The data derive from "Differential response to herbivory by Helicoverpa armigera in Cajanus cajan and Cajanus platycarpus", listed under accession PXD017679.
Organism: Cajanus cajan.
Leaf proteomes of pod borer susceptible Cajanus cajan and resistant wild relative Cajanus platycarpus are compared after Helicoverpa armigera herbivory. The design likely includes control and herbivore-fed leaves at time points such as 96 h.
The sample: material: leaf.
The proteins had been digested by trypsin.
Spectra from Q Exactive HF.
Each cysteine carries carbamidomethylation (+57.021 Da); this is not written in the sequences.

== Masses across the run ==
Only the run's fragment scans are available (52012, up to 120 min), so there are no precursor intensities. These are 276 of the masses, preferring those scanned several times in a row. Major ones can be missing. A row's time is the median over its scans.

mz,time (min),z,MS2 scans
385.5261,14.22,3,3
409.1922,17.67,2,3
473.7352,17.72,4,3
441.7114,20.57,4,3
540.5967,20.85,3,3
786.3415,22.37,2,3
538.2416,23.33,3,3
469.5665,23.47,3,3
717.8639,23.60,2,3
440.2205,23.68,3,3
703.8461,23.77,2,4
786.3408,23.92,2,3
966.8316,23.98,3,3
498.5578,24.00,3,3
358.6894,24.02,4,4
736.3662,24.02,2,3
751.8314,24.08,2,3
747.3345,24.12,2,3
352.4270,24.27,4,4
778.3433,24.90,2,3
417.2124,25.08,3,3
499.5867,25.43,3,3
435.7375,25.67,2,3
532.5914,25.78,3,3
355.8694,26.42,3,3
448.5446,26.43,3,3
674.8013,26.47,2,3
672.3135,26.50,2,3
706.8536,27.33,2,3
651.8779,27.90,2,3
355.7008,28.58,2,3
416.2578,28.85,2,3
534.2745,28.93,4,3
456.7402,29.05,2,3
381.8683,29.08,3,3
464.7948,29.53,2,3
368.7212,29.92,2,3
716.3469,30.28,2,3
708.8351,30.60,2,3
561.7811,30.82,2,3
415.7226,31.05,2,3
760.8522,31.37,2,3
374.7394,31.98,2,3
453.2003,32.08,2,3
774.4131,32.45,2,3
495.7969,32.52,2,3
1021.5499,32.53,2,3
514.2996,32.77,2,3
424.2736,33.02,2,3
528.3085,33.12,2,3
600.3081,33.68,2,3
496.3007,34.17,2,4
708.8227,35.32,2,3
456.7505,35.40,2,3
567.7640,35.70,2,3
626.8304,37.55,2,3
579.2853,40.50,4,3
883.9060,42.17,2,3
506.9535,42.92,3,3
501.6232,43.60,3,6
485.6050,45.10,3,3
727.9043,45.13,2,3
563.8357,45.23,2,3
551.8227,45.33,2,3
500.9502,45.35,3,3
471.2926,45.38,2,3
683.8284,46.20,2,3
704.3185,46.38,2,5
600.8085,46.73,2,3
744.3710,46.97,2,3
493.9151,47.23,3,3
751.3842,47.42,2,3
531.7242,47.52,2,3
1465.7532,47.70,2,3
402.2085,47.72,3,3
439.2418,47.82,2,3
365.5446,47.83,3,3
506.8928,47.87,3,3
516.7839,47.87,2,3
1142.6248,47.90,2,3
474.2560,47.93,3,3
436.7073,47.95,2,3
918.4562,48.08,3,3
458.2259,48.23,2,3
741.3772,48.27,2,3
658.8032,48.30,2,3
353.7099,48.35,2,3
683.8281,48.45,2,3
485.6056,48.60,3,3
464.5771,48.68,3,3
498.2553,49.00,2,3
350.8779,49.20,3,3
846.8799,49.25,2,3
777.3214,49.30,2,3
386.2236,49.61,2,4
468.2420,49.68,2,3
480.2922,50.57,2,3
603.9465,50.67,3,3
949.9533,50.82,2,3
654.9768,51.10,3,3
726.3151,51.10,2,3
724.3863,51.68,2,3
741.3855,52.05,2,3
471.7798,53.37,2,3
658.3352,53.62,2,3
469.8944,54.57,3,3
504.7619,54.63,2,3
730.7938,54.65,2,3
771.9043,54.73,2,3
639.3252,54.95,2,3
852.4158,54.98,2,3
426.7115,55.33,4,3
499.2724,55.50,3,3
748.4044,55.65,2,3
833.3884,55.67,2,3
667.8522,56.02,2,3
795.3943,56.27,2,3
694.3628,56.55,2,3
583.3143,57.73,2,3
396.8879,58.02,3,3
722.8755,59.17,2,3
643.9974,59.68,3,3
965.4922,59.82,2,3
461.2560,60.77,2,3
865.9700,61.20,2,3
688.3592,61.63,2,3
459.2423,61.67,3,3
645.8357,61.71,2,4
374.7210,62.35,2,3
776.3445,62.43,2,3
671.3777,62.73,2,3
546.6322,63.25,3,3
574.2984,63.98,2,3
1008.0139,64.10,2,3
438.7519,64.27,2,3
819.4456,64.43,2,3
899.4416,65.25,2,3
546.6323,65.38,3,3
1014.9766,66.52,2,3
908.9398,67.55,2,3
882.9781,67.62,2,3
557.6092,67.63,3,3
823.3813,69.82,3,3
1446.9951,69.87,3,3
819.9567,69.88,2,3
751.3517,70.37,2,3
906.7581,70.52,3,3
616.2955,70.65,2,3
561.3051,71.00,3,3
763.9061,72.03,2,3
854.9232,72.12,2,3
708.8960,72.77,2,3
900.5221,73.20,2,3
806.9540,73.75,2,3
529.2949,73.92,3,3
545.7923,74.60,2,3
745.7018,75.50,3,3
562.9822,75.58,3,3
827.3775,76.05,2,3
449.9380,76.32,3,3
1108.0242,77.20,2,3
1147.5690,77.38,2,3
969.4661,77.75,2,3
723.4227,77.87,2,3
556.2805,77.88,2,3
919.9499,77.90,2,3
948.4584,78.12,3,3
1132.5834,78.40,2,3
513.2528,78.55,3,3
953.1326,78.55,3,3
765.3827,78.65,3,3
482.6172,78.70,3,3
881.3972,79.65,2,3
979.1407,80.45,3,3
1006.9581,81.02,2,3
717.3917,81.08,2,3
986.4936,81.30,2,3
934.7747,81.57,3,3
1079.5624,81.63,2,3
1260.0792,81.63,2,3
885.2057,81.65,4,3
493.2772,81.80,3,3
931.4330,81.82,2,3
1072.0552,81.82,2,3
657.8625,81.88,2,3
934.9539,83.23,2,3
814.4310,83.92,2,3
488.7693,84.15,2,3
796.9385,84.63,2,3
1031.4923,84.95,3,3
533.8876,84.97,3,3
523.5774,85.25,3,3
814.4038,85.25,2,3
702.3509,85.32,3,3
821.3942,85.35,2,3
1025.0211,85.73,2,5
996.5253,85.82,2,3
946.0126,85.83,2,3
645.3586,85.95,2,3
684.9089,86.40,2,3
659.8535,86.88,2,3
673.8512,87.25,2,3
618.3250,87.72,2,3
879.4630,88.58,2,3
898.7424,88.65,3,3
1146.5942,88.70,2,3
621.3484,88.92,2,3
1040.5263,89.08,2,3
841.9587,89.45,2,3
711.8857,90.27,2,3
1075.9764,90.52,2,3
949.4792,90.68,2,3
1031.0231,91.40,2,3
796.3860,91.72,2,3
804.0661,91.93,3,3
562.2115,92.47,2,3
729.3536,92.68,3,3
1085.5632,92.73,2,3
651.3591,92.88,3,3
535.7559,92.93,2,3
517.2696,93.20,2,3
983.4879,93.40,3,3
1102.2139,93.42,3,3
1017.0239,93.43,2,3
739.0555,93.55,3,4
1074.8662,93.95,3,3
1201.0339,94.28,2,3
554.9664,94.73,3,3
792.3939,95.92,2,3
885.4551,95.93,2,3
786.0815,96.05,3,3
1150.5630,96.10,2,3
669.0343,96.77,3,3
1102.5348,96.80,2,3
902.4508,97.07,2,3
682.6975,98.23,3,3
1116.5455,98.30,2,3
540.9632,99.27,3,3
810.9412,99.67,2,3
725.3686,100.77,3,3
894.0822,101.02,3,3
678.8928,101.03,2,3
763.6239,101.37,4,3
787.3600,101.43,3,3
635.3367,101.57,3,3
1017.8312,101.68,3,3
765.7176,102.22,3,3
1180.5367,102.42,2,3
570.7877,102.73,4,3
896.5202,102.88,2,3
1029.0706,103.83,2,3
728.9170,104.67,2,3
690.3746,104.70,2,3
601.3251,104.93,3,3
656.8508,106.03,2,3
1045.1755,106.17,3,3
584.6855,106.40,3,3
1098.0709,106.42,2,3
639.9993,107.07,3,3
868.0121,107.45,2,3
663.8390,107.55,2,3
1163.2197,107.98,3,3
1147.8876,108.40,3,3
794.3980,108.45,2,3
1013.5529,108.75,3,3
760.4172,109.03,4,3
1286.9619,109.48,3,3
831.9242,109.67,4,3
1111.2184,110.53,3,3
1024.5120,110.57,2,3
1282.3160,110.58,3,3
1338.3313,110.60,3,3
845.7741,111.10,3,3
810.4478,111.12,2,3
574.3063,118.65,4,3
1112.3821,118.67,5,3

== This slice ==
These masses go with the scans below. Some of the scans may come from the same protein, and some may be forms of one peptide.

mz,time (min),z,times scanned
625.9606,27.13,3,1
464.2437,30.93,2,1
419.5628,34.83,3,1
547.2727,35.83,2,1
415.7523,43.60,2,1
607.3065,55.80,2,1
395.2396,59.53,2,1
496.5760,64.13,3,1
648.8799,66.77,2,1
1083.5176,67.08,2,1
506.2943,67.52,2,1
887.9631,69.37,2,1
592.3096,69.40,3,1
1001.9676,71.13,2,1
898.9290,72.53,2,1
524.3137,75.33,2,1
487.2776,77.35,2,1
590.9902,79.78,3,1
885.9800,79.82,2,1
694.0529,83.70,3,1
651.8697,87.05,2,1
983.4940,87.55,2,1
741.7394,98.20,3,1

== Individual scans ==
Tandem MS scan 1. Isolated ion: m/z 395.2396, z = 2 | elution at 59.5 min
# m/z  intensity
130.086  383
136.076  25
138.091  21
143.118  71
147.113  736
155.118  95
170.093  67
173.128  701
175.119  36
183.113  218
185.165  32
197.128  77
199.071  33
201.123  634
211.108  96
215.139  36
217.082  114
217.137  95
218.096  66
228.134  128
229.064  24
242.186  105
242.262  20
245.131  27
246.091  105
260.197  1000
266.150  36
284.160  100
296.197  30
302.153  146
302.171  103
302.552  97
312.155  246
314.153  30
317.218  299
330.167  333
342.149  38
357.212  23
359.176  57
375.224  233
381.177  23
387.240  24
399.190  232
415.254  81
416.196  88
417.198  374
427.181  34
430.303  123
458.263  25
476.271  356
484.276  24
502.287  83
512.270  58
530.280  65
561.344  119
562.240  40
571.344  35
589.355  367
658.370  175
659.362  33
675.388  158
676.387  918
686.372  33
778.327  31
Fragment annotation:
* 147.113 = y1 +K
* 260.197 = y2 +I
* 375.224 = y3 +D
* 476.271 = y4 +T
* 589.355 = y5 +L
* 676.387 = y6 +S
* 201.123 = b2 +LS
* 415.254 = b4 +LT
* 530.280 = b5 +D
* 130.086 = y1-NH3
* 242.186 = y2-H2O
* 357.212 = y3-H2O
* 458.263 = y4-H2O
* 571.344 = y5-H2O
* 658.370 = y6-H2O
* 659.362 = y6-NH3
* 183.113 = b2-H2O
* 296.197 = b3-H2O
* 512.270 = b5-H2O
* 173.128 = a2
* 502.287 = a5
* 197.128 = LT-H2O internal
* 199.071 = TD-H2O internal
* 215.139 = LT internal
* 217.082 = TD internal
* 284.160 = SLT-H2O internal
* 302.171 = SLT internal
* 312.155 = LTD-H2O internal
* 330.167 = LTD internal
* 417.198 = SLTD internal
Candidate sequences:
* LSLTDIK (confidence 99%)

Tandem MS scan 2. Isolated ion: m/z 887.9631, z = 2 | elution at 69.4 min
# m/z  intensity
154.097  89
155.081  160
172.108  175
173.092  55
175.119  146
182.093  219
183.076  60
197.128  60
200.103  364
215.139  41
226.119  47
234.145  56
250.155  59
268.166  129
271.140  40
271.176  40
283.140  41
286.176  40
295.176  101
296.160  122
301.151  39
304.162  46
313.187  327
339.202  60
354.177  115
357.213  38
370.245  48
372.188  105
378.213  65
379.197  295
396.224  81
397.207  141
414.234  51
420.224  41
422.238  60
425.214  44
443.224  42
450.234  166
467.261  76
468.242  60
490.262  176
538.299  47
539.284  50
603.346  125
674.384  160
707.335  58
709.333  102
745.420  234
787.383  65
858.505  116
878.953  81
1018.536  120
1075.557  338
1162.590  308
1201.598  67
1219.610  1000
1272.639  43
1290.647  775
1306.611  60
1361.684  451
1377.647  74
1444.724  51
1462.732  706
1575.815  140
Fragment annotation:
* 175.119 = y1 +R
* 304.162 = y2 +E
* 490.262 = y4 +SV
* 603.346 = y5 +L
* 674.384 = y6 +A
* 745.420 = y7 +A
* 858.505 = y8 +I
* 1018.536 = y9 +C
* 1075.557 = y10 +G
* 1162.590 = y11 +S
* 1219.610 = y12 +G
* 1290.647 = y13 +A
* 1361.684 = y14 +A
* 1462.732 = y15 +T
* 1575.815 = y16 +I
* 200.103 = b2 +QA
* 313.187 = b3 +I
* 414.234 = b4 +T
* 1201.598 = y12-H2O
* 1272.639 = y13-H2O
* 1444.724 = y15-H2O
* 182.093 = b2-H2O
* 183.076 = b2-NH3
* 295.176 = b3-H2O
* 296.160 = b3-NH3
* 396.224 = b4-H2O
* 397.207 = b4-NH3
* 467.261 = b5-H2O
* 468.242 = b5-NH3
* 538.299 = b6-H2O
* 539.284 = b6-NH3
* 172.108 = a2
* 878.953 = precursor-H2O^2
* 155.081 = TA-H2O internal
* 173.092 = TA internal
* 197.128 = IT-H2O internal
* 215.139 = IT internal
* 268.166 = AIT-H2O internal
* 286.176 = AIT internal
* 301.151 = TAAG internal
* 357.213 = AITA internal
Candidate sequences:
* QAITAAGSGCIAALSVER (confidence 99%)

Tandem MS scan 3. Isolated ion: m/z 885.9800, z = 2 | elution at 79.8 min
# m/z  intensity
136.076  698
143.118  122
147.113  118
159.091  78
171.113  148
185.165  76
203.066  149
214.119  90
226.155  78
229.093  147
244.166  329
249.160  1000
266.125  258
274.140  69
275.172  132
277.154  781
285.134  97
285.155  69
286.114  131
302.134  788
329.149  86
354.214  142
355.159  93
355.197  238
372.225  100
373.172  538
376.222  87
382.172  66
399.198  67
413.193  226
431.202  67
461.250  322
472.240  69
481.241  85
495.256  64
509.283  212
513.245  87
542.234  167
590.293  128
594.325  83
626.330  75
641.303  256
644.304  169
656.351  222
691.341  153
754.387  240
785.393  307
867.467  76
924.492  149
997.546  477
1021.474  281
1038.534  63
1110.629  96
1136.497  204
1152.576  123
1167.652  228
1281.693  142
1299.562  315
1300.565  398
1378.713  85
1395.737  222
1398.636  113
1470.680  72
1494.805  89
Fragment annotation:
* 147.113 = y1 +K
* 244.166 = y2 +P
* 372.225 = y3 +Q
* 509.283 = y4 +H
* 656.351 = y5 +F
* 785.393 = y6 +E
* 997.546 = y8 +LV
* 1110.629 = y9 +L
* 1167.652 = y10 +G
* 1281.693 = y11 +N
* 1395.737 = y12 +N
* 1494.805 = y13 +V
* 277.154 = b2 +YL
* 376.222 = b3 +V
* 226.155 = y2-H2O
* 354.214 = y3-H2O
* 355.197 = y3-NH3
* 1378.713 = y12-NH3
* 644.304 = b6-NH3
* 249.160 = a2
* 143.118 = GL-CO internal
* 171.113 = GL internal
* 214.119 = VN internal
* 229.093 = NN internal
* 266.125 = HQ internal
* 285.134 = FH internal
* 285.155 = NGL internal
* 286.114 = NNG internal
* 399.198 = NNGL internal
* 413.193 = FHQ internal
* 513.245 = VEFH internal
* 542.234 = EFHQ internal
* 136.076 = immonium Y
Candidate sequences:
* YLVNNGLLVEFHQPK (confidence 99%)
Apparently also in the isolation window: SDVAVYDGSWTEWGAK (2+, m/z 885.90): b2 203.066, y3 275.172, b3 302.134, b4 373.172, y4 461.250, b5 472.240, y5 590.293, y6 691.341, y9 1021.474, y10 1136.497, y11 1299.562, y12 1398.636

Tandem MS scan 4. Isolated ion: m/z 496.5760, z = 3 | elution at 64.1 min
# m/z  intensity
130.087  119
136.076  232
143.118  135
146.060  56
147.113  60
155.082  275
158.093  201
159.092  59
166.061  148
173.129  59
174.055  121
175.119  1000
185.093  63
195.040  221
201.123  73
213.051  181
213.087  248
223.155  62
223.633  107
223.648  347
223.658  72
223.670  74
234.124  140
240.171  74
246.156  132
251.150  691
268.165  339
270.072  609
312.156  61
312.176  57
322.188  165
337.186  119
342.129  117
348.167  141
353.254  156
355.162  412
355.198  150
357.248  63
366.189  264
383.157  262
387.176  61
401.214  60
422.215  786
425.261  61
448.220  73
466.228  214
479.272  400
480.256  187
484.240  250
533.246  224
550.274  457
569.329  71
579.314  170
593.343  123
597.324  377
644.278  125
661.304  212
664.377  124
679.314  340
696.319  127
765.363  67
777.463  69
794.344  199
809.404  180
Fragment annotation: none
Candidate sequences: unidentified

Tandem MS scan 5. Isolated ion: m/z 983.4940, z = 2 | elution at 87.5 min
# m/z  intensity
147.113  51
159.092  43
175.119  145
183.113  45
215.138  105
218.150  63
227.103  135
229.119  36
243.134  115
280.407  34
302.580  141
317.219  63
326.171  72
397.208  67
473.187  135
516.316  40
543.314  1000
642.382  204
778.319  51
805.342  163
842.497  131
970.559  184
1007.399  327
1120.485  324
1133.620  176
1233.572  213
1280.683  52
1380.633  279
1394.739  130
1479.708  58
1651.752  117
Fragment annotation:
* 147.113 = y1 +K
* 218.150 = y2 +A
* 317.219 = y3 +V
* 543.314 = y5 +PE
* 642.382 = y6 +V
* 842.497 = y8 +TV
* 970.559 = y9 +Q
* 1133.620 = y10 +Y
* 1280.683 = y11 +F
* 1394.739 = y12 +N
* 243.134 = b2 +LE
* 473.187 = b4 +DD
* 215.138 = a2
* 227.103 = PE internal
* 229.119 = EV internal
* 326.171 = VPE internal
* 397.208 = PEVA internal
Candidate sequences:
* LEDDVNFYQTVVPEVAK (confidence 99%)

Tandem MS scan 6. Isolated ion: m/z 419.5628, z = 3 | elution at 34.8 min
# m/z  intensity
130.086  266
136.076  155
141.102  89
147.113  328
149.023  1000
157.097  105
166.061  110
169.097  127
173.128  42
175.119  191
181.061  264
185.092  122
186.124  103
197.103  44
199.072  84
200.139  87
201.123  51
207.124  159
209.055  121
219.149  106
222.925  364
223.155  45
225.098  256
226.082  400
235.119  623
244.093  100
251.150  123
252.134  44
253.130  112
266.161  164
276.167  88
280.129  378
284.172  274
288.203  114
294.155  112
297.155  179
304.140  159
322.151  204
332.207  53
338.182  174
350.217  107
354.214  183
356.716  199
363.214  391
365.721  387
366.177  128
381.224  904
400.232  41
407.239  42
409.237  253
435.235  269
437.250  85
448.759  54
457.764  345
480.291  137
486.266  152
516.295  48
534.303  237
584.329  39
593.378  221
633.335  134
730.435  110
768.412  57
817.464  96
Fragment annotation:
* 147.113 = y1 +K
* 284.172 = y2 +H
* 381.224 = y3 +P
* 480.291 = y4 +V
* 593.378 = y5 +L
* 730.435 = y6 +H
* 365.721 = y6^2
* 817.464 = y7 +S
* 409.237 = y7^2
* 457.764 = y8^2 +P
* 244.093 = b2 +EN
* 130.086 = y1-NH3
* 266.161 = y2-H2O
* 363.214 = y3-H2O
* 400.232 = y7-H2O^2
* 448.759 = y8-H2O^2
* 226.082 = b2-H2O
* 304.140 = PSH-H2O internal
* 322.151 = PSH internal
* 338.182 = SHL internal
* 350.217 = HLV internal
* 435.235 = PSHL internal
* 437.250 = SHLV internal
* 534.303 = PSHLV internal
Candidate sequences:
* ENVPSHLVPHK (confidence 99%)

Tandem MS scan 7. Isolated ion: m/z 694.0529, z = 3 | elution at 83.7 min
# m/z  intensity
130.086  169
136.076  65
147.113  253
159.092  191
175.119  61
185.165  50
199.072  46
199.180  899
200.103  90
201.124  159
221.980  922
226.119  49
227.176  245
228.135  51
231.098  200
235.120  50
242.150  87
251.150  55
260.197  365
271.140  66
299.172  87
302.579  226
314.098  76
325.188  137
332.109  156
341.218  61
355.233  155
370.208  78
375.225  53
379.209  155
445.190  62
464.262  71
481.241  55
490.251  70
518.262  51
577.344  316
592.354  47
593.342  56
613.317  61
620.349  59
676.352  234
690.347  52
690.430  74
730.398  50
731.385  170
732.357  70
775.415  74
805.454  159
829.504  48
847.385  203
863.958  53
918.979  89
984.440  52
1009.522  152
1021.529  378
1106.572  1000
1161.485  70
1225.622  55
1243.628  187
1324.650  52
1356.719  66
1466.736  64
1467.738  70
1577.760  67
Fragment annotation:
* 147.113 = y1 +K
* 260.197 = y2 +I
* 375.225 = y3 +D
* 490.251 = y4 +D
* 676.352 = y6 +SV
* 775.415 = y7 +V
* 1009.522 = y9 +SF
* 1106.572 = y10 +P
* 1243.628 = y11 +H
* 1356.719 = y12 +L
* 227.176 = b2 +LI
* 355.233 = b3 +Q
* 130.086 = y1-NH3
* 379.209 = y7-H2O^2
* 1225.622 = y11-H2O
* 613.317 = y11-H2O^2
* 1467.738 = y13-NH3
* 918.979 = y17-NH3^2
* 199.180 = a2
* 200.103 = QA internal
* 228.135 = VQ internal
* 235.120 = HP internal
* 242.150 = IQ internal
* 251.150 = LH internal
* 271.140 = QAA internal
* 299.172 = AVQ internal
* 341.218 = VQL internal
* 370.208 = QAAV internal
* 518.262 = PSFVS internal
Candidate sequences:
* LIQAAVQLHPSFVSVDDIK (confidence 99%)

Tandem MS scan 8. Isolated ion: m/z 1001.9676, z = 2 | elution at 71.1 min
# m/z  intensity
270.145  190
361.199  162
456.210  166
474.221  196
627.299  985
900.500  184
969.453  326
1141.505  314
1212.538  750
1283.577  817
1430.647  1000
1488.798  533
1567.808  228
Fragment annotation:
* 361.199 = y2 +WR
* 627.299 = y4 +HE
* 969.453 = y7 +VQD
* 1141.505 = y9 +GD
* 1212.538 = y10 +A
* 1283.577 = y11 +A
* 1430.647 = y12 +F
* 474.221 = b5
* 270.145 = b3-H2O
* 456.210 = b5-H2O
Candidate sequences:
* TSVEGVFAAGDVQDHEWR (confidence 90%)

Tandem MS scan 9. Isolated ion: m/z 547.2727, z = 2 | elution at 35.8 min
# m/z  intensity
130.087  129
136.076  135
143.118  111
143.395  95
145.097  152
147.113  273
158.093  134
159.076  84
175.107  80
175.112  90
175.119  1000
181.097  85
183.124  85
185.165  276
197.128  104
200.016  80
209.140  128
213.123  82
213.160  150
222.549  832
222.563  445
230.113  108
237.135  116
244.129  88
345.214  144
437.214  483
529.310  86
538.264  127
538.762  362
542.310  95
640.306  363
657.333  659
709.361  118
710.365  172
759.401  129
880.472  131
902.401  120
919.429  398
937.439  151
Fragment annotation:
* 175.119 = y1 +R
* 437.214 = y3 +FD
* 937.439 = y8
* 542.310 = b5
* 657.333 = b6 +D
* 919.429 = b8 +FD
* 158.093 = y1-NH3
* 640.306 = b6-NH3
* 902.401 = b8-NH3
* 538.264 = precursor-H2O^2
* 538.762 = precursor-NH3^2
* 159.076 = AS internal
Candidate sequences:
* RASLNDFDR (confidence 95%)

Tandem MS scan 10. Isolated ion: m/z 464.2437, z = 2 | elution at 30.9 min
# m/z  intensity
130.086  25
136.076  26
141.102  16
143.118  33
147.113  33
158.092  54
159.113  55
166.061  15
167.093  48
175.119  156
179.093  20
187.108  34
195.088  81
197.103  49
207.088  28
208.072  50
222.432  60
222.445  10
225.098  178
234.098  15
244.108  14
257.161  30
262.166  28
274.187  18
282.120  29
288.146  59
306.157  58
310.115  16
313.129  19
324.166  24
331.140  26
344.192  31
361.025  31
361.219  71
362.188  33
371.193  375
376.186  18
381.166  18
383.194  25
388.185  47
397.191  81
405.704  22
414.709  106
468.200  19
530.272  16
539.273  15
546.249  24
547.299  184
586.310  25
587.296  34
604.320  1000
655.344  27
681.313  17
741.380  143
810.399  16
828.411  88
Fragment annotation:
* 175.119 = y1 +R
* 274.187 = y2 +V
* 361.219 = y3 +S
* 547.299 = y4 +W
* 604.320 = y5 +G
* 741.380 = y6 +H
* 371.193 = y6^2
* 828.411 = y7 +S
* 414.709 = y7^2
* 187.108 = b2 +VS
* 324.166 = b3 +H
* 158.092 = y1-NH3
* 257.161 = y2-NH3
* 344.192 = y3-NH3
* 530.272 = y4-NH3
* 586.310 = y5-H2O
* 587.296 = y5-NH3
* 362.188 = y6-H2O^2
* 810.399 = y7-H2O
* 405.704 = y7-H2O^2
* 306.157 = b3-H2O
* 159.113 = a2
* 167.093 = HG-CO internal
* 195.088 = HG internal
* 197.103 = SH-CO internal
* 207.088 = SH-H2O internal
* 225.098 = SH internal
* 244.108 = GW internal
* 282.120 = SHG internal
* 313.129 = GWS-H2O internal
* 331.140 = GWS internal
* 381.166 = HGW internal
* 468.200 = SHGW internal
Candidate sequences:
* VSHGWSVR (confidence 99%)

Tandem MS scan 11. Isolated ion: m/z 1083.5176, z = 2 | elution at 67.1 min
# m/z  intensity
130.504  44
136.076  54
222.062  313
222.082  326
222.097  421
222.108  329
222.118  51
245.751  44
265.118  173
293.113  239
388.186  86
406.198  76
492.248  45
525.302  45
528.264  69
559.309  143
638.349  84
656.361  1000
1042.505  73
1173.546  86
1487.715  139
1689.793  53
Fragment annotation:
* 559.309 = y5
* 656.361 = y6 +P
* 1042.505 = y9 +EEQ
* 1173.546 = y10 +M
* 1487.715 = y14
* 1689.793 = y16 +TT
* 293.113 = b2 +EY
* 406.198 = b3 +L
* 638.349 = y6-H2O
* 388.186 = b3-H2O
* 265.118 = a2
* 136.076 = immonium Y
Candidate sequences:
* EYLATTGSGIMEEQPPESVK (confidence 90%)

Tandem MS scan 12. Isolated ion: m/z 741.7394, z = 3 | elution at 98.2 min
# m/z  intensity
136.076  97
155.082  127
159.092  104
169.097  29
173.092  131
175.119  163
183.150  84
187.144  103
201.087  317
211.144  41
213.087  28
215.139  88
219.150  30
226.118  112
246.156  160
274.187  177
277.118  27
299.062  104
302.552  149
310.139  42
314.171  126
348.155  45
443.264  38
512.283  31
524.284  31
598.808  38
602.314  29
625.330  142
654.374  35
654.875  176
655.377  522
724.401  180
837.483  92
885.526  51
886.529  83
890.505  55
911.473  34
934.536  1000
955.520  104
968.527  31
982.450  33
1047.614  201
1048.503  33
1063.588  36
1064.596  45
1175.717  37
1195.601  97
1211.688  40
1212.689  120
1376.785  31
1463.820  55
Fragment annotation:
* 175.119 = y1 +R
* 524.284 = y4 +TFT
* 625.330 = y5 +T
* 724.401 = y6 +V
* 837.483 = y7 +L
* 934.536 = y8 +P
* 1047.614 = y9 +L
* 1175.717 = y10 +K
* 1376.785 = y12 +SN
* 1463.820 = y13 +S
* 955.520 = y17^2
* 201.087 = b2 +AE
* 314.171 = b3 +I
* 1048.503 = b10
* 173.092 = a2
* 183.150 = LP-CO internal
* 211.144 = LP internal
* 277.118 = EF internal
* 348.155 = AEF internal
* 443.264 = SNKL internal
Candidate sequences:
* AEIAEFVSSNKLPLVTTFTR (confidence 99%)

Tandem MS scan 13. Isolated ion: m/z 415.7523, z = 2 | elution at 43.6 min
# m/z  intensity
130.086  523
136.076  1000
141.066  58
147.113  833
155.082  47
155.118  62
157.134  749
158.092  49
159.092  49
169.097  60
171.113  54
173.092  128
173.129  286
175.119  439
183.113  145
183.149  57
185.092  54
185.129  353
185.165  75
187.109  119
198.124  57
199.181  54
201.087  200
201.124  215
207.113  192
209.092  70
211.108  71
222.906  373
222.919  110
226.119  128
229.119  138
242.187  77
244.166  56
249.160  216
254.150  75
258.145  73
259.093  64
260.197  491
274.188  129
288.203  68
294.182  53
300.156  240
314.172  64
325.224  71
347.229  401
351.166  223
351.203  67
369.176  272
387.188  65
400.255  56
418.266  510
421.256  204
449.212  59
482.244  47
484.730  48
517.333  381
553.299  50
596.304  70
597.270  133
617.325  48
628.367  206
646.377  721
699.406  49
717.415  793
Fragment annotation:
* 147.113 = y1 +K
* 260.197 = y2 +L
* 347.229 = y3 +S
* 418.266 = y4 +A
* 517.333 = y5 +V
* 646.377 = y6 +E
* 717.415 = y7 +A
* 185.129 = b2 +LA
* 314.172 = b3 +E
* 130.086 = y1-NH3
* 242.187 = y2-H2O
* 400.255 = y4-H2O
* 201.124 = y4-NH3^2
* 628.367 = y6-H2O
* 699.406 = y7-H2O
* 553.299 = b6-H2O
* 157.134 = a2
* 171.113 = VA internal
* 173.092 = AE-CO internal
* 201.087 = AE internal
* 211.108 = EV-H2O internal
* 229.119 = EV internal
* 258.145 = VAS internal
* 300.156 = AEV internal
* 387.188 = EVAS internal
Candidate sequences:
* LAEVASLK (confidence 99%)

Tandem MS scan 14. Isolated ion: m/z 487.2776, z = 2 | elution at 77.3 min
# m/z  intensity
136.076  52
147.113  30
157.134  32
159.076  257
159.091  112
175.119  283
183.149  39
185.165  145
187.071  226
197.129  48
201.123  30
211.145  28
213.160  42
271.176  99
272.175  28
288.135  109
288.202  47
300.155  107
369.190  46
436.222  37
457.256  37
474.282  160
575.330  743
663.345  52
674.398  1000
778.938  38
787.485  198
Fragment annotation:
* 175.119 = y1 +R
* 288.202 = y2 +I
* 474.282 = y3 +W
* 575.330 = y4 +T
* 674.398 = y5 +V
* 787.485 = y6 +I
* 187.071 = b2 +DA
* 300.155 = b3 +I
* 271.176 = y2-NH3
* 457.256 = y3-NH3
* 159.076 = a2
* 185.165 = IV-CO internal
* 201.123 = VT internal
* 213.160 = IV internal
* 288.135 = TW internal
* 159.091 = immonium W
Candidate sequences:
* DAIVTWIR (confidence 99%)

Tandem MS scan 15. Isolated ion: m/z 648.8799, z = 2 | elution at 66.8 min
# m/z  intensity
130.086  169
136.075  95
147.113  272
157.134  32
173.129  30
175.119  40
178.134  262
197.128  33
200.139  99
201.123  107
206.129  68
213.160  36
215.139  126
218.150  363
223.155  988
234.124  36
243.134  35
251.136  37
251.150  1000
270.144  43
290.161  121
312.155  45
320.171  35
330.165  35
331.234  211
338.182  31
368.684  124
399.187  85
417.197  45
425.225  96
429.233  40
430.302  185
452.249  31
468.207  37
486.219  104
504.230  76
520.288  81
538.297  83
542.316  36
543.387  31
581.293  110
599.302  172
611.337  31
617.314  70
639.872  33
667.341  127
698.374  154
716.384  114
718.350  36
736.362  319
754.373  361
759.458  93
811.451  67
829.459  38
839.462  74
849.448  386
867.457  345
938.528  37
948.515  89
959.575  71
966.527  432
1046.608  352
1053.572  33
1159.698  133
Fragment annotation:
* 147.113 = y1 +K
* 218.150 = y2 +A
* 331.234 = y3 +I
* 430.302 = y4 +V
* 543.387 = y5 +I
* 759.458 = y7 +ES
* 959.575 = y9 +SI
* 1046.608 = y10 +S
* 1159.698 = y11 +L
* 251.150 = b2 +HL
* 338.182 = b3 +S
* 538.297 = b5 +SI
* 667.341 = b6 +E
* 754.373 = b7 +S
* 867.457 = b8 +I
* 966.527 = b9 +V
* 130.086 = y1-NH3
* 200.139 = y2-H2O
* 201.123 = y2-NH3
* 320.171 = b3-H2O
* 520.288 = b5-H2O
* 736.362 = b7-H2O
* 368.684 = b7-H2O^2
* 849.448 = b8-H2O
* 425.225 = b8-H2O^2
* 948.515 = b9-H2O
* 223.155 = a2
* 839.462 = a8
* 938.528 = a9
* 639.872 = precursor-H2O^2
* 213.160 = IV internal
* 215.139 = IE-CO internal
* 243.134 = IE internal
* 312.155 = SIE-H2O internal
* 330.165 = SIE internal
* 417.197 = SSIE internal
* 429.233 = ESIV internal
Candidate sequences:
* HLSSIESIVIAK (confidence 99%)

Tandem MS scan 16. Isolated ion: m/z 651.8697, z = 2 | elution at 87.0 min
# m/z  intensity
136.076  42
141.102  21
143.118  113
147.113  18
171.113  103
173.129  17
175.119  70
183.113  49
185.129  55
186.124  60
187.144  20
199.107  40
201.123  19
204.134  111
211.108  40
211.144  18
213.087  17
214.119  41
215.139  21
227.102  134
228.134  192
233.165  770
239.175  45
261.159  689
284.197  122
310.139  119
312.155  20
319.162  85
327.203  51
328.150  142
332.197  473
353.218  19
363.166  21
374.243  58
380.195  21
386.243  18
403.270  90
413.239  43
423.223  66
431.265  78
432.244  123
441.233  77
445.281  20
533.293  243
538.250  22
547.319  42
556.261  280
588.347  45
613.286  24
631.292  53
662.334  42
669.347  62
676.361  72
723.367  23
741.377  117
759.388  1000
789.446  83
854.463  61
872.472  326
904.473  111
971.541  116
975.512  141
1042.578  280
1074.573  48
Fragment annotation:
* 147.113 = y1 +K
* 204.134 = y2 +G
* 319.162 = y3 +D
* 432.244 = y4 +L
* 533.293 = y5 +T
* 662.334 = y6 +E
* 759.388 = y7 +P
* 380.195 = y7^2
* 872.472 = y8 +L
* 971.541 = y9 +V
* 1042.578 = y10 +A
* 261.159 = b2 +FL
* 332.197 = b3 +A
* 431.265 = b4 +V
* 186.124 = y2-H2O
* 741.377 = y7-H2O
* 854.463 = y8-H2O
* 233.165 = a2
* 403.270 = a4
* 143.118 = AV-CO internal
* 171.113 = AV internal
* 185.129 = LA internal
* 187.144 = TL-CO internal
* 199.107 = PE-CO internal
* 211.144 = LP internal
* 215.139 = TL internal
* 227.102 = PE internal
* 284.197 = LAV internal
* 310.139 = PET-H2O internal
* 328.150 = PET internal
* 441.233 = LPET internal
* 556.261 = PETLD internal
* 613.286 = PETLDG internal
Candidate sequences:
* FLAVLPETLDGK (confidence 99%)

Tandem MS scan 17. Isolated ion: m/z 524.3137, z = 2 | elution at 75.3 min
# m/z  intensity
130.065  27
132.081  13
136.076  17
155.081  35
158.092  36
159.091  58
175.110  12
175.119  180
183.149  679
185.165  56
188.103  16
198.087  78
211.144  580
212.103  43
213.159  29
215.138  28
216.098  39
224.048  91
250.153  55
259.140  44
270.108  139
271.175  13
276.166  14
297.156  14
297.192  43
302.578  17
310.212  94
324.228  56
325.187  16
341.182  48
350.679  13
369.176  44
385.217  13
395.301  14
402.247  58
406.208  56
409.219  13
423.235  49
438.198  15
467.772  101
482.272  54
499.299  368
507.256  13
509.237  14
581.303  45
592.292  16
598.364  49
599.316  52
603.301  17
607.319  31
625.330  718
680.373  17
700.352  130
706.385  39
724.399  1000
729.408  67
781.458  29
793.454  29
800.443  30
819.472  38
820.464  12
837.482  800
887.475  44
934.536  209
Against scan 12, the neutral mass is about 1175.58 Da lighter. Recurring here: that scan's y1, y5, y6, y7 and y8.
Fragment annotation:
* 175.119 = y1 +R
* 276.166 = y2 +T
* 423.235 = y3 +F
* 625.330 = y5 +TT
* 724.399 = y6 +V
* 837.482 = y7 +L
* 934.536 = y8 +P
* 467.772 = y8^2
* 211.144 = b2 +LP
* 324.228 = b3 +L
* 158.092 = y1-NH3
* 259.140 = y2-NH3
* 406.208 = y3-NH3
* 507.256 = y4-NH3
* 607.319 = y5-H2O
* 706.385 = y6-H2O
* 819.472 = y7-H2O
* 820.464 = y7-NH3
* 183.149 = a2
* 185.165 = LV-CO internal
* 213.159 = LV internal
* 310.212 = PLV internal
Candidate sequences:
* LPLVTTFTR (confidence 99%)
Apparently also in the isolation window: NTVPGDVSAMVPGGIR (3+, m/z 523.94): b2 216.098, y4 402.247, y5 499.299, y6 598.364, y7 729.408, y8 800.443, y9 887.475

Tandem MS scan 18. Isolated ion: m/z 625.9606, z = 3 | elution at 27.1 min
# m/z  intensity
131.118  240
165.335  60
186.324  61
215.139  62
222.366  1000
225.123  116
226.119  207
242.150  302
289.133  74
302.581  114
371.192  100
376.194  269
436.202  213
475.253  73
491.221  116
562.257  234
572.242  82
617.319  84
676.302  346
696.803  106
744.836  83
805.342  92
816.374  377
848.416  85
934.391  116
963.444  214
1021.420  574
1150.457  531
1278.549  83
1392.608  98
Fragment annotation:
* 376.194 = y3 +NSR
* 491.221 = y4 +D
* 562.257 = y5 +A
* 676.302 = y6 +N
* 805.342 = y7 +E
* 934.391 = y8 +E
* 1021.420 = y9 +S
* 1150.457 = y10 +E
* 1278.549 = y11 +K
* 1392.608 = y12 +N
* 696.803 = y12^2
* 242.150 = b2 +LQ
* 371.192 = b3 +E
* 744.836 = y13-NH3^2
* 225.123 = b2-NH3
Candidate sequences:
* LQEINKESEENADNSR (confidence 99%)

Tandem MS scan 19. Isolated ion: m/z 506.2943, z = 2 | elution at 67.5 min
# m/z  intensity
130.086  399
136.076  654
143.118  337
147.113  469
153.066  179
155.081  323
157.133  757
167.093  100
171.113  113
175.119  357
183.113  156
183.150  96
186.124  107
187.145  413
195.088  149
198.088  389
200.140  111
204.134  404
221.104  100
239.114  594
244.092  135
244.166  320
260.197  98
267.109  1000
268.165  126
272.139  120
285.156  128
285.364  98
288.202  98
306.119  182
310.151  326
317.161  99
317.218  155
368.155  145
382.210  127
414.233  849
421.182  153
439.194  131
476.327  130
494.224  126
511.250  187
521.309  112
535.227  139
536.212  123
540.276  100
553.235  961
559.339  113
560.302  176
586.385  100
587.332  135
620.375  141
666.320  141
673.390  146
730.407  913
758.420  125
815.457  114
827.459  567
Fragment annotation:
* 147.113 = y1 +K
* 204.134 = y2 +G
* 317.218 = y3 +L
* 560.302 = y5 +NE
* 673.390 = y6 +L
* 730.407 = y7 +G
* 827.459 = y8 +P
* 414.233 = y8^2
* 130.086 = y1-NH3
* 186.124 = y2-H2O
* 272.139 = y5-NH3^2
* 157.133 = a2
* 268.165 = IPG internal
* 285.156 = GLN internal
* 382.210 = PGLN internal
* 511.250 = PGLNE internal
Candidate sequences:
* AIPGLNELGK (confidence 95%)

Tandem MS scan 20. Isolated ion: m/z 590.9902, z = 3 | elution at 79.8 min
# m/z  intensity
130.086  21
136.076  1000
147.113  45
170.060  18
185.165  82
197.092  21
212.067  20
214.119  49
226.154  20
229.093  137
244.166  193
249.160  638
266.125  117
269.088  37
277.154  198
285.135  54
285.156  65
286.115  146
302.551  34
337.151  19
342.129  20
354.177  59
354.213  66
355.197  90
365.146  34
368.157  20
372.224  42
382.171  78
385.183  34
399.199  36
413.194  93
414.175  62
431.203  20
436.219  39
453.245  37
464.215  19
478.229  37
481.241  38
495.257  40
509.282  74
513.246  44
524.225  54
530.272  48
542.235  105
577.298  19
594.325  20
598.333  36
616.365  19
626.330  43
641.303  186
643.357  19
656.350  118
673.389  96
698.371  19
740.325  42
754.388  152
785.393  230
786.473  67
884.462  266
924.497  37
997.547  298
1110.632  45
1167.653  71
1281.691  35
The same neutral mass as scan 3, in a different charge state and at about the same time. Recurring here: that scan's y3, y4, y5, y6, y8, y9, y10 and y11.
Fragment annotation:
* 147.113 = y1 +K
* 244.166 = y2 +P
* 372.224 = y3 +Q
* 509.282 = y4 +H
* 656.350 = y5 +F
* 785.393 = y6 +E
* 884.462 = y7 +V
* 997.547 = y8 +L
* 1110.632 = y9 +L
* 1167.653 = y10 +G
* 1281.691 = y11 +N
* 698.371 = y12^2 +N
* 277.154 = b2 +YL
* 130.086 = y1-NH3
* 226.154 = y2-H2O
* 354.213 = y3-H2O
* 355.197 = y3-NH3
* 249.160 = a2
* 214.119 = VN internal
* 229.093 = NN internal
* 266.125 = HQ internal
* 285.135 = FH internal
* 285.156 = NGL internal
* 286.115 = NNG internal
* 385.183 = VNNG internal
* 399.199 = NNGL internal
* 413.194 = FHQ internal
* 414.175 = EFH internal
* 513.246 = VEFH internal
* 542.235 = EFHQ internal
* 136.076 = immonium Y
Candidate sequences:
* YLVNNGLLVEFHQPK (confidence 99%)

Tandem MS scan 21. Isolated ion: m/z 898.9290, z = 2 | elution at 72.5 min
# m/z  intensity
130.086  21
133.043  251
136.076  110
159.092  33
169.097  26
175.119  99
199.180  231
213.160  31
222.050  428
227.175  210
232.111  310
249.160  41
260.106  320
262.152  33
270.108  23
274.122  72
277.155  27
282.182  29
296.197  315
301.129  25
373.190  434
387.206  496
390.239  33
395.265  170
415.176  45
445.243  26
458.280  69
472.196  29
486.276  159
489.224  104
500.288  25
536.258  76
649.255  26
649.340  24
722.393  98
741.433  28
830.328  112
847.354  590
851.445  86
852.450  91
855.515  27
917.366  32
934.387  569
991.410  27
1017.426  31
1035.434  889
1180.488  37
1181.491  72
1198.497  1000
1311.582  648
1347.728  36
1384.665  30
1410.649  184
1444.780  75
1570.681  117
Fragment annotation:
* 175.119 = y1 +R
* 489.224 = y4 +GPC
* 649.255 = y5 +C
* 847.354 = y7 +PT
* 934.387 = y8 +S
* 1035.434 = y9 +T
* 1198.497 = y10 +Y
* 1311.582 = y11 +L
* 1410.649 = y12 +V
* 1570.681 = y13 +C
* 227.175 = b2 +LI
* 387.206 = b3 +C
* 486.276 = b4 +V
* 415.176 = y3-NH3
* 472.196 = y4-NH3
* 830.328 = y7-NH3
* 917.366 = y8-NH3
* 1017.426 = y9-H2O
* 1180.488 = y10-H2O
* 199.180 = a2
* 458.280 = a4
* 213.160 = VL internal
* 232.111 = CV-CO internal
* 249.160 = LY-CO internal
* 260.106 = CV internal
* 274.122 = IC internal
* 277.155 = LY internal
* 373.190 = ICV internal
* 536.258 = CVLY internal
* 133.043 = immonium C(cam)
* 136.076 = immonium Y
Candidate sequences:
* LICVLYTSPTCGPCR (confidence 99%)

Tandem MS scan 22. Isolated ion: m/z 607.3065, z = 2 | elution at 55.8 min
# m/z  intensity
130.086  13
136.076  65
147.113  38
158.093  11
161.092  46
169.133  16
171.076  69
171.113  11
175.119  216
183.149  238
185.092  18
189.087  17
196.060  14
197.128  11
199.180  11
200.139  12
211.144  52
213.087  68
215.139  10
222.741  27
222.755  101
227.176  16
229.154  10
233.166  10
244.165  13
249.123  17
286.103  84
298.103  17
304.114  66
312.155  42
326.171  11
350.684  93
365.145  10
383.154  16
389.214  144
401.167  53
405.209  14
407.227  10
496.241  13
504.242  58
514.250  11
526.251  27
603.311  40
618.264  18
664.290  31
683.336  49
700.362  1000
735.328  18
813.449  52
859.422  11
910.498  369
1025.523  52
Fragment annotation:
* 175.119 = y1 +R
* 389.214 = y3 +VD
* 504.242 = y4 +D
* 603.311 = y5 +V
* 700.362 = y6 +P
* 350.684 = y6^2
* 813.449 = y7 +I
* 407.227 = y7^2
* 910.498 = y8 +P
* 1025.523 = y9 +D
* 189.087 = b2 +TS
* 304.114 = b3 +D
* 401.167 = b4 +P
* 514.250 = b5 +I
* 158.093 = y1-NH3
* 683.336 = y6-NH3
* 171.076 = b2-H2O
* 286.103 = b3-H2O
* 383.154 = b4-H2O
* 496.241 = b5-H2O
* 161.092 = a2
* 169.133 = PV-CO internal
* 183.149 = PI-CO internal
* 185.092 = DP-CO internal
* 197.128 = PV internal
* 211.144 = PI internal
* 213.087 = DP internal
* 312.155 = PVD internal
* 326.171 = DPI internal
* 526.251 = PVDVD internal
Candidate sequences:
* TSDPIPVDVDR (confidence 99%)

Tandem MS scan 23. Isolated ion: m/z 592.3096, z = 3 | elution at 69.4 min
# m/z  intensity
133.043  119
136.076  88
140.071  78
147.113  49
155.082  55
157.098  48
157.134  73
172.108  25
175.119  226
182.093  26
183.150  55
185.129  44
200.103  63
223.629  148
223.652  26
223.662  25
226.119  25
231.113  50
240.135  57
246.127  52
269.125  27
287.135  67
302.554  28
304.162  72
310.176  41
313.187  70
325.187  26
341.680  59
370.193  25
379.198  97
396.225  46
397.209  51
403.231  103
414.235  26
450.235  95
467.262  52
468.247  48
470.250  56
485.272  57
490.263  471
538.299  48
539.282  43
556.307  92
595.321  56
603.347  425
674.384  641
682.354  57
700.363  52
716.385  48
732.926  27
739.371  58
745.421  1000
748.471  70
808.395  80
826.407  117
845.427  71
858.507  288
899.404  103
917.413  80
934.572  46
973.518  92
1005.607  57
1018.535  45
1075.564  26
Same neutral mass as scan 2, at another charge and at about the same time. Shared peaks include scan 2's y2, y4, y5, y6, y7, y8, y9 and y10.
Fragment annotation:
* 175.119 = y1 +R
* 304.162 = y2 +E
* 403.231 = y3 +V
* 490.263 = y4 +S
* 603.347 = y5 +L
* 674.384 = y6 +A
* 745.421 = y7 +A
* 858.507 = y8 +I
* 1018.535 = y9 +C
* 1075.564 = y10 +G
* 200.103 = b2 +QA
* 313.187 = b3 +I
* 414.235 = b4 +T
* 485.272 = b5 +A
* 556.307 = b6 +A
* 700.363 = b8 +GS
* 917.413 = b10 +GC
* 287.135 = y2-NH3
* 182.093 = b2-H2O
* 396.225 = b4-H2O
* 397.209 = b4-NH3
* 467.262 = b5-H2O
* 468.247 = b5-NH3
* 538.299 = b6-H2O
* 539.282 = b6-NH3
* 595.321 = b7-H2O
* 682.354 = b8-H2O
* 739.371 = b9-H2O
* 899.404 = b10-H2O
* 172.108 = a2
* 157.134 = AI-CO internal
* 185.129 = AI internal
* 133.043 = immonium C(cam)
Candidate sequences:
* QAITAAGSGCIAALSVER (confidence 99%)

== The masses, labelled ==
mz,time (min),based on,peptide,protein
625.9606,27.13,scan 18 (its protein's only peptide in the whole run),LQEINKESEENADNSR,ABC transporter B family member 4 (A0A151SS42) (rests on one peptide)
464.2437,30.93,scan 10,VSHGWSVR,"Endo-1,3,1,4-beta-D-glucanase (A0A151STQ6)"
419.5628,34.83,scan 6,ENVPSHLVPHK,Glucose-6-phosphate isomerase (A0A151RUG3)
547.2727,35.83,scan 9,RASLNDFDR,60S ribosomal protein L14 (A0A151U5Z6)
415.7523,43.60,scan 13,LAEVASLK,Glucose-6-phosphate isomerase (A0A151RUG3)
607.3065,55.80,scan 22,TSDPIPVDVDR,Protein disulfide-isomerase (A0A151TN87)
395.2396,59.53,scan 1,LSLTDIK,60S ribosomal protein L14 (A0A151U5Z6)
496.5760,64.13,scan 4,unknown,-
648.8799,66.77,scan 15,HLSSIESIVIAK,Protein disulfide-isomerase (A0A151TN87)
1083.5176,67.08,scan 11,EYLATTGSGIMEEQPPESVK,Uncharacterized protein (A0A151RLQ4)
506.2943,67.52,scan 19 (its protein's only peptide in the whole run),AIPGLNELGK,Protease htpX isogeny 2 (A0A151U0F2) (rests on one peptide)
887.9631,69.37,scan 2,QAITAAGSGCIAALSVER,Thioredoxin reductase (A0A151U2X8)
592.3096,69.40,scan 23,QAITAAGSGCIAALSVER,Thioredoxin reductase (A0A151U2X8)
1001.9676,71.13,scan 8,TSVEGVFAAGDVQDHEWR,Thioredoxin reductase (A0A151U2X8)
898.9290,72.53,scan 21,LICVLYTSPTCGPCR,Thioredoxin reductase (A0A151U2X8)
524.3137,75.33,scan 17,LPLVTTFTR,Protein disulfide-isomerase (A0A151TN87)
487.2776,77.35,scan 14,DAIVTWIR,Protein disulfide-isomerase (A0A151TN87)
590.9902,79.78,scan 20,YLVNNGLLVEFHQPK,Thioredoxin reductase (A0A151U2X8)
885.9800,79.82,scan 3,YLVNNGLLVEFHQPK,Thioredoxin reductase (A0A151U2X8)
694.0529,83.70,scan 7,LIQAAVQLHPSFVSVDDIK,"Endo-1,3,1,4-beta-D-glucanase (A0A151STQ6)"
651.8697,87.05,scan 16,FLAVLPETLDGK,Uncharacterized protein (A0A151RLQ4)
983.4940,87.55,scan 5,LEDDVNFYQTVVPEVAK,Protein disulfide-isomerase (A0A151TN87)
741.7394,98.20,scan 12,AEIAEFVSSNKLPLVTTFTR,Protein disulfide-isomerase (A0A151TN87)

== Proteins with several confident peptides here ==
- Scans 1 and 9: 2 peptides of 60S ribosomal protein L14 (KK1_007374, A0A151U5Z6). These scans cover residues 51-57 and 97-105 of its 130 residues.
- Scans 2, 3, 8, 20, 21 and 23: 4 peptides of Thioredoxin reductase (KK1_006300, A0A151U2X8). These scans cover residues 346-396 and 436-450 of its 465 residues.
- Scans 5, 12, 14, 15, 17 and 22: 6 peptides of Protein disulfide-isomerase (KK1_022155, A0A151TN87). These scans cover residues 192-199, 247-263, 296-315, 482-493 and 521-531 of its 580 residues.
- Scans 6 and 13: 2 peptides of Glucose-6-phosphate isomerase (KK1_032230, A0A151RUG3). These scans cover residues 68-75 and 453-463 of its 568 residues.
- Scans 7 and 10: 2 peptides of Endo-1,3,1,4-beta-D-glucanase (KK1_004468, A0A151STQ6). These scans cover residues 133-151 and 198-205 of its 245 residues.
- Scans 11 and 16: 2 peptides of Uncharacterized protein (KK1_035058, A0A151RLQ4). These scans cover residues 122-133 and 219-238 of its 243 residues.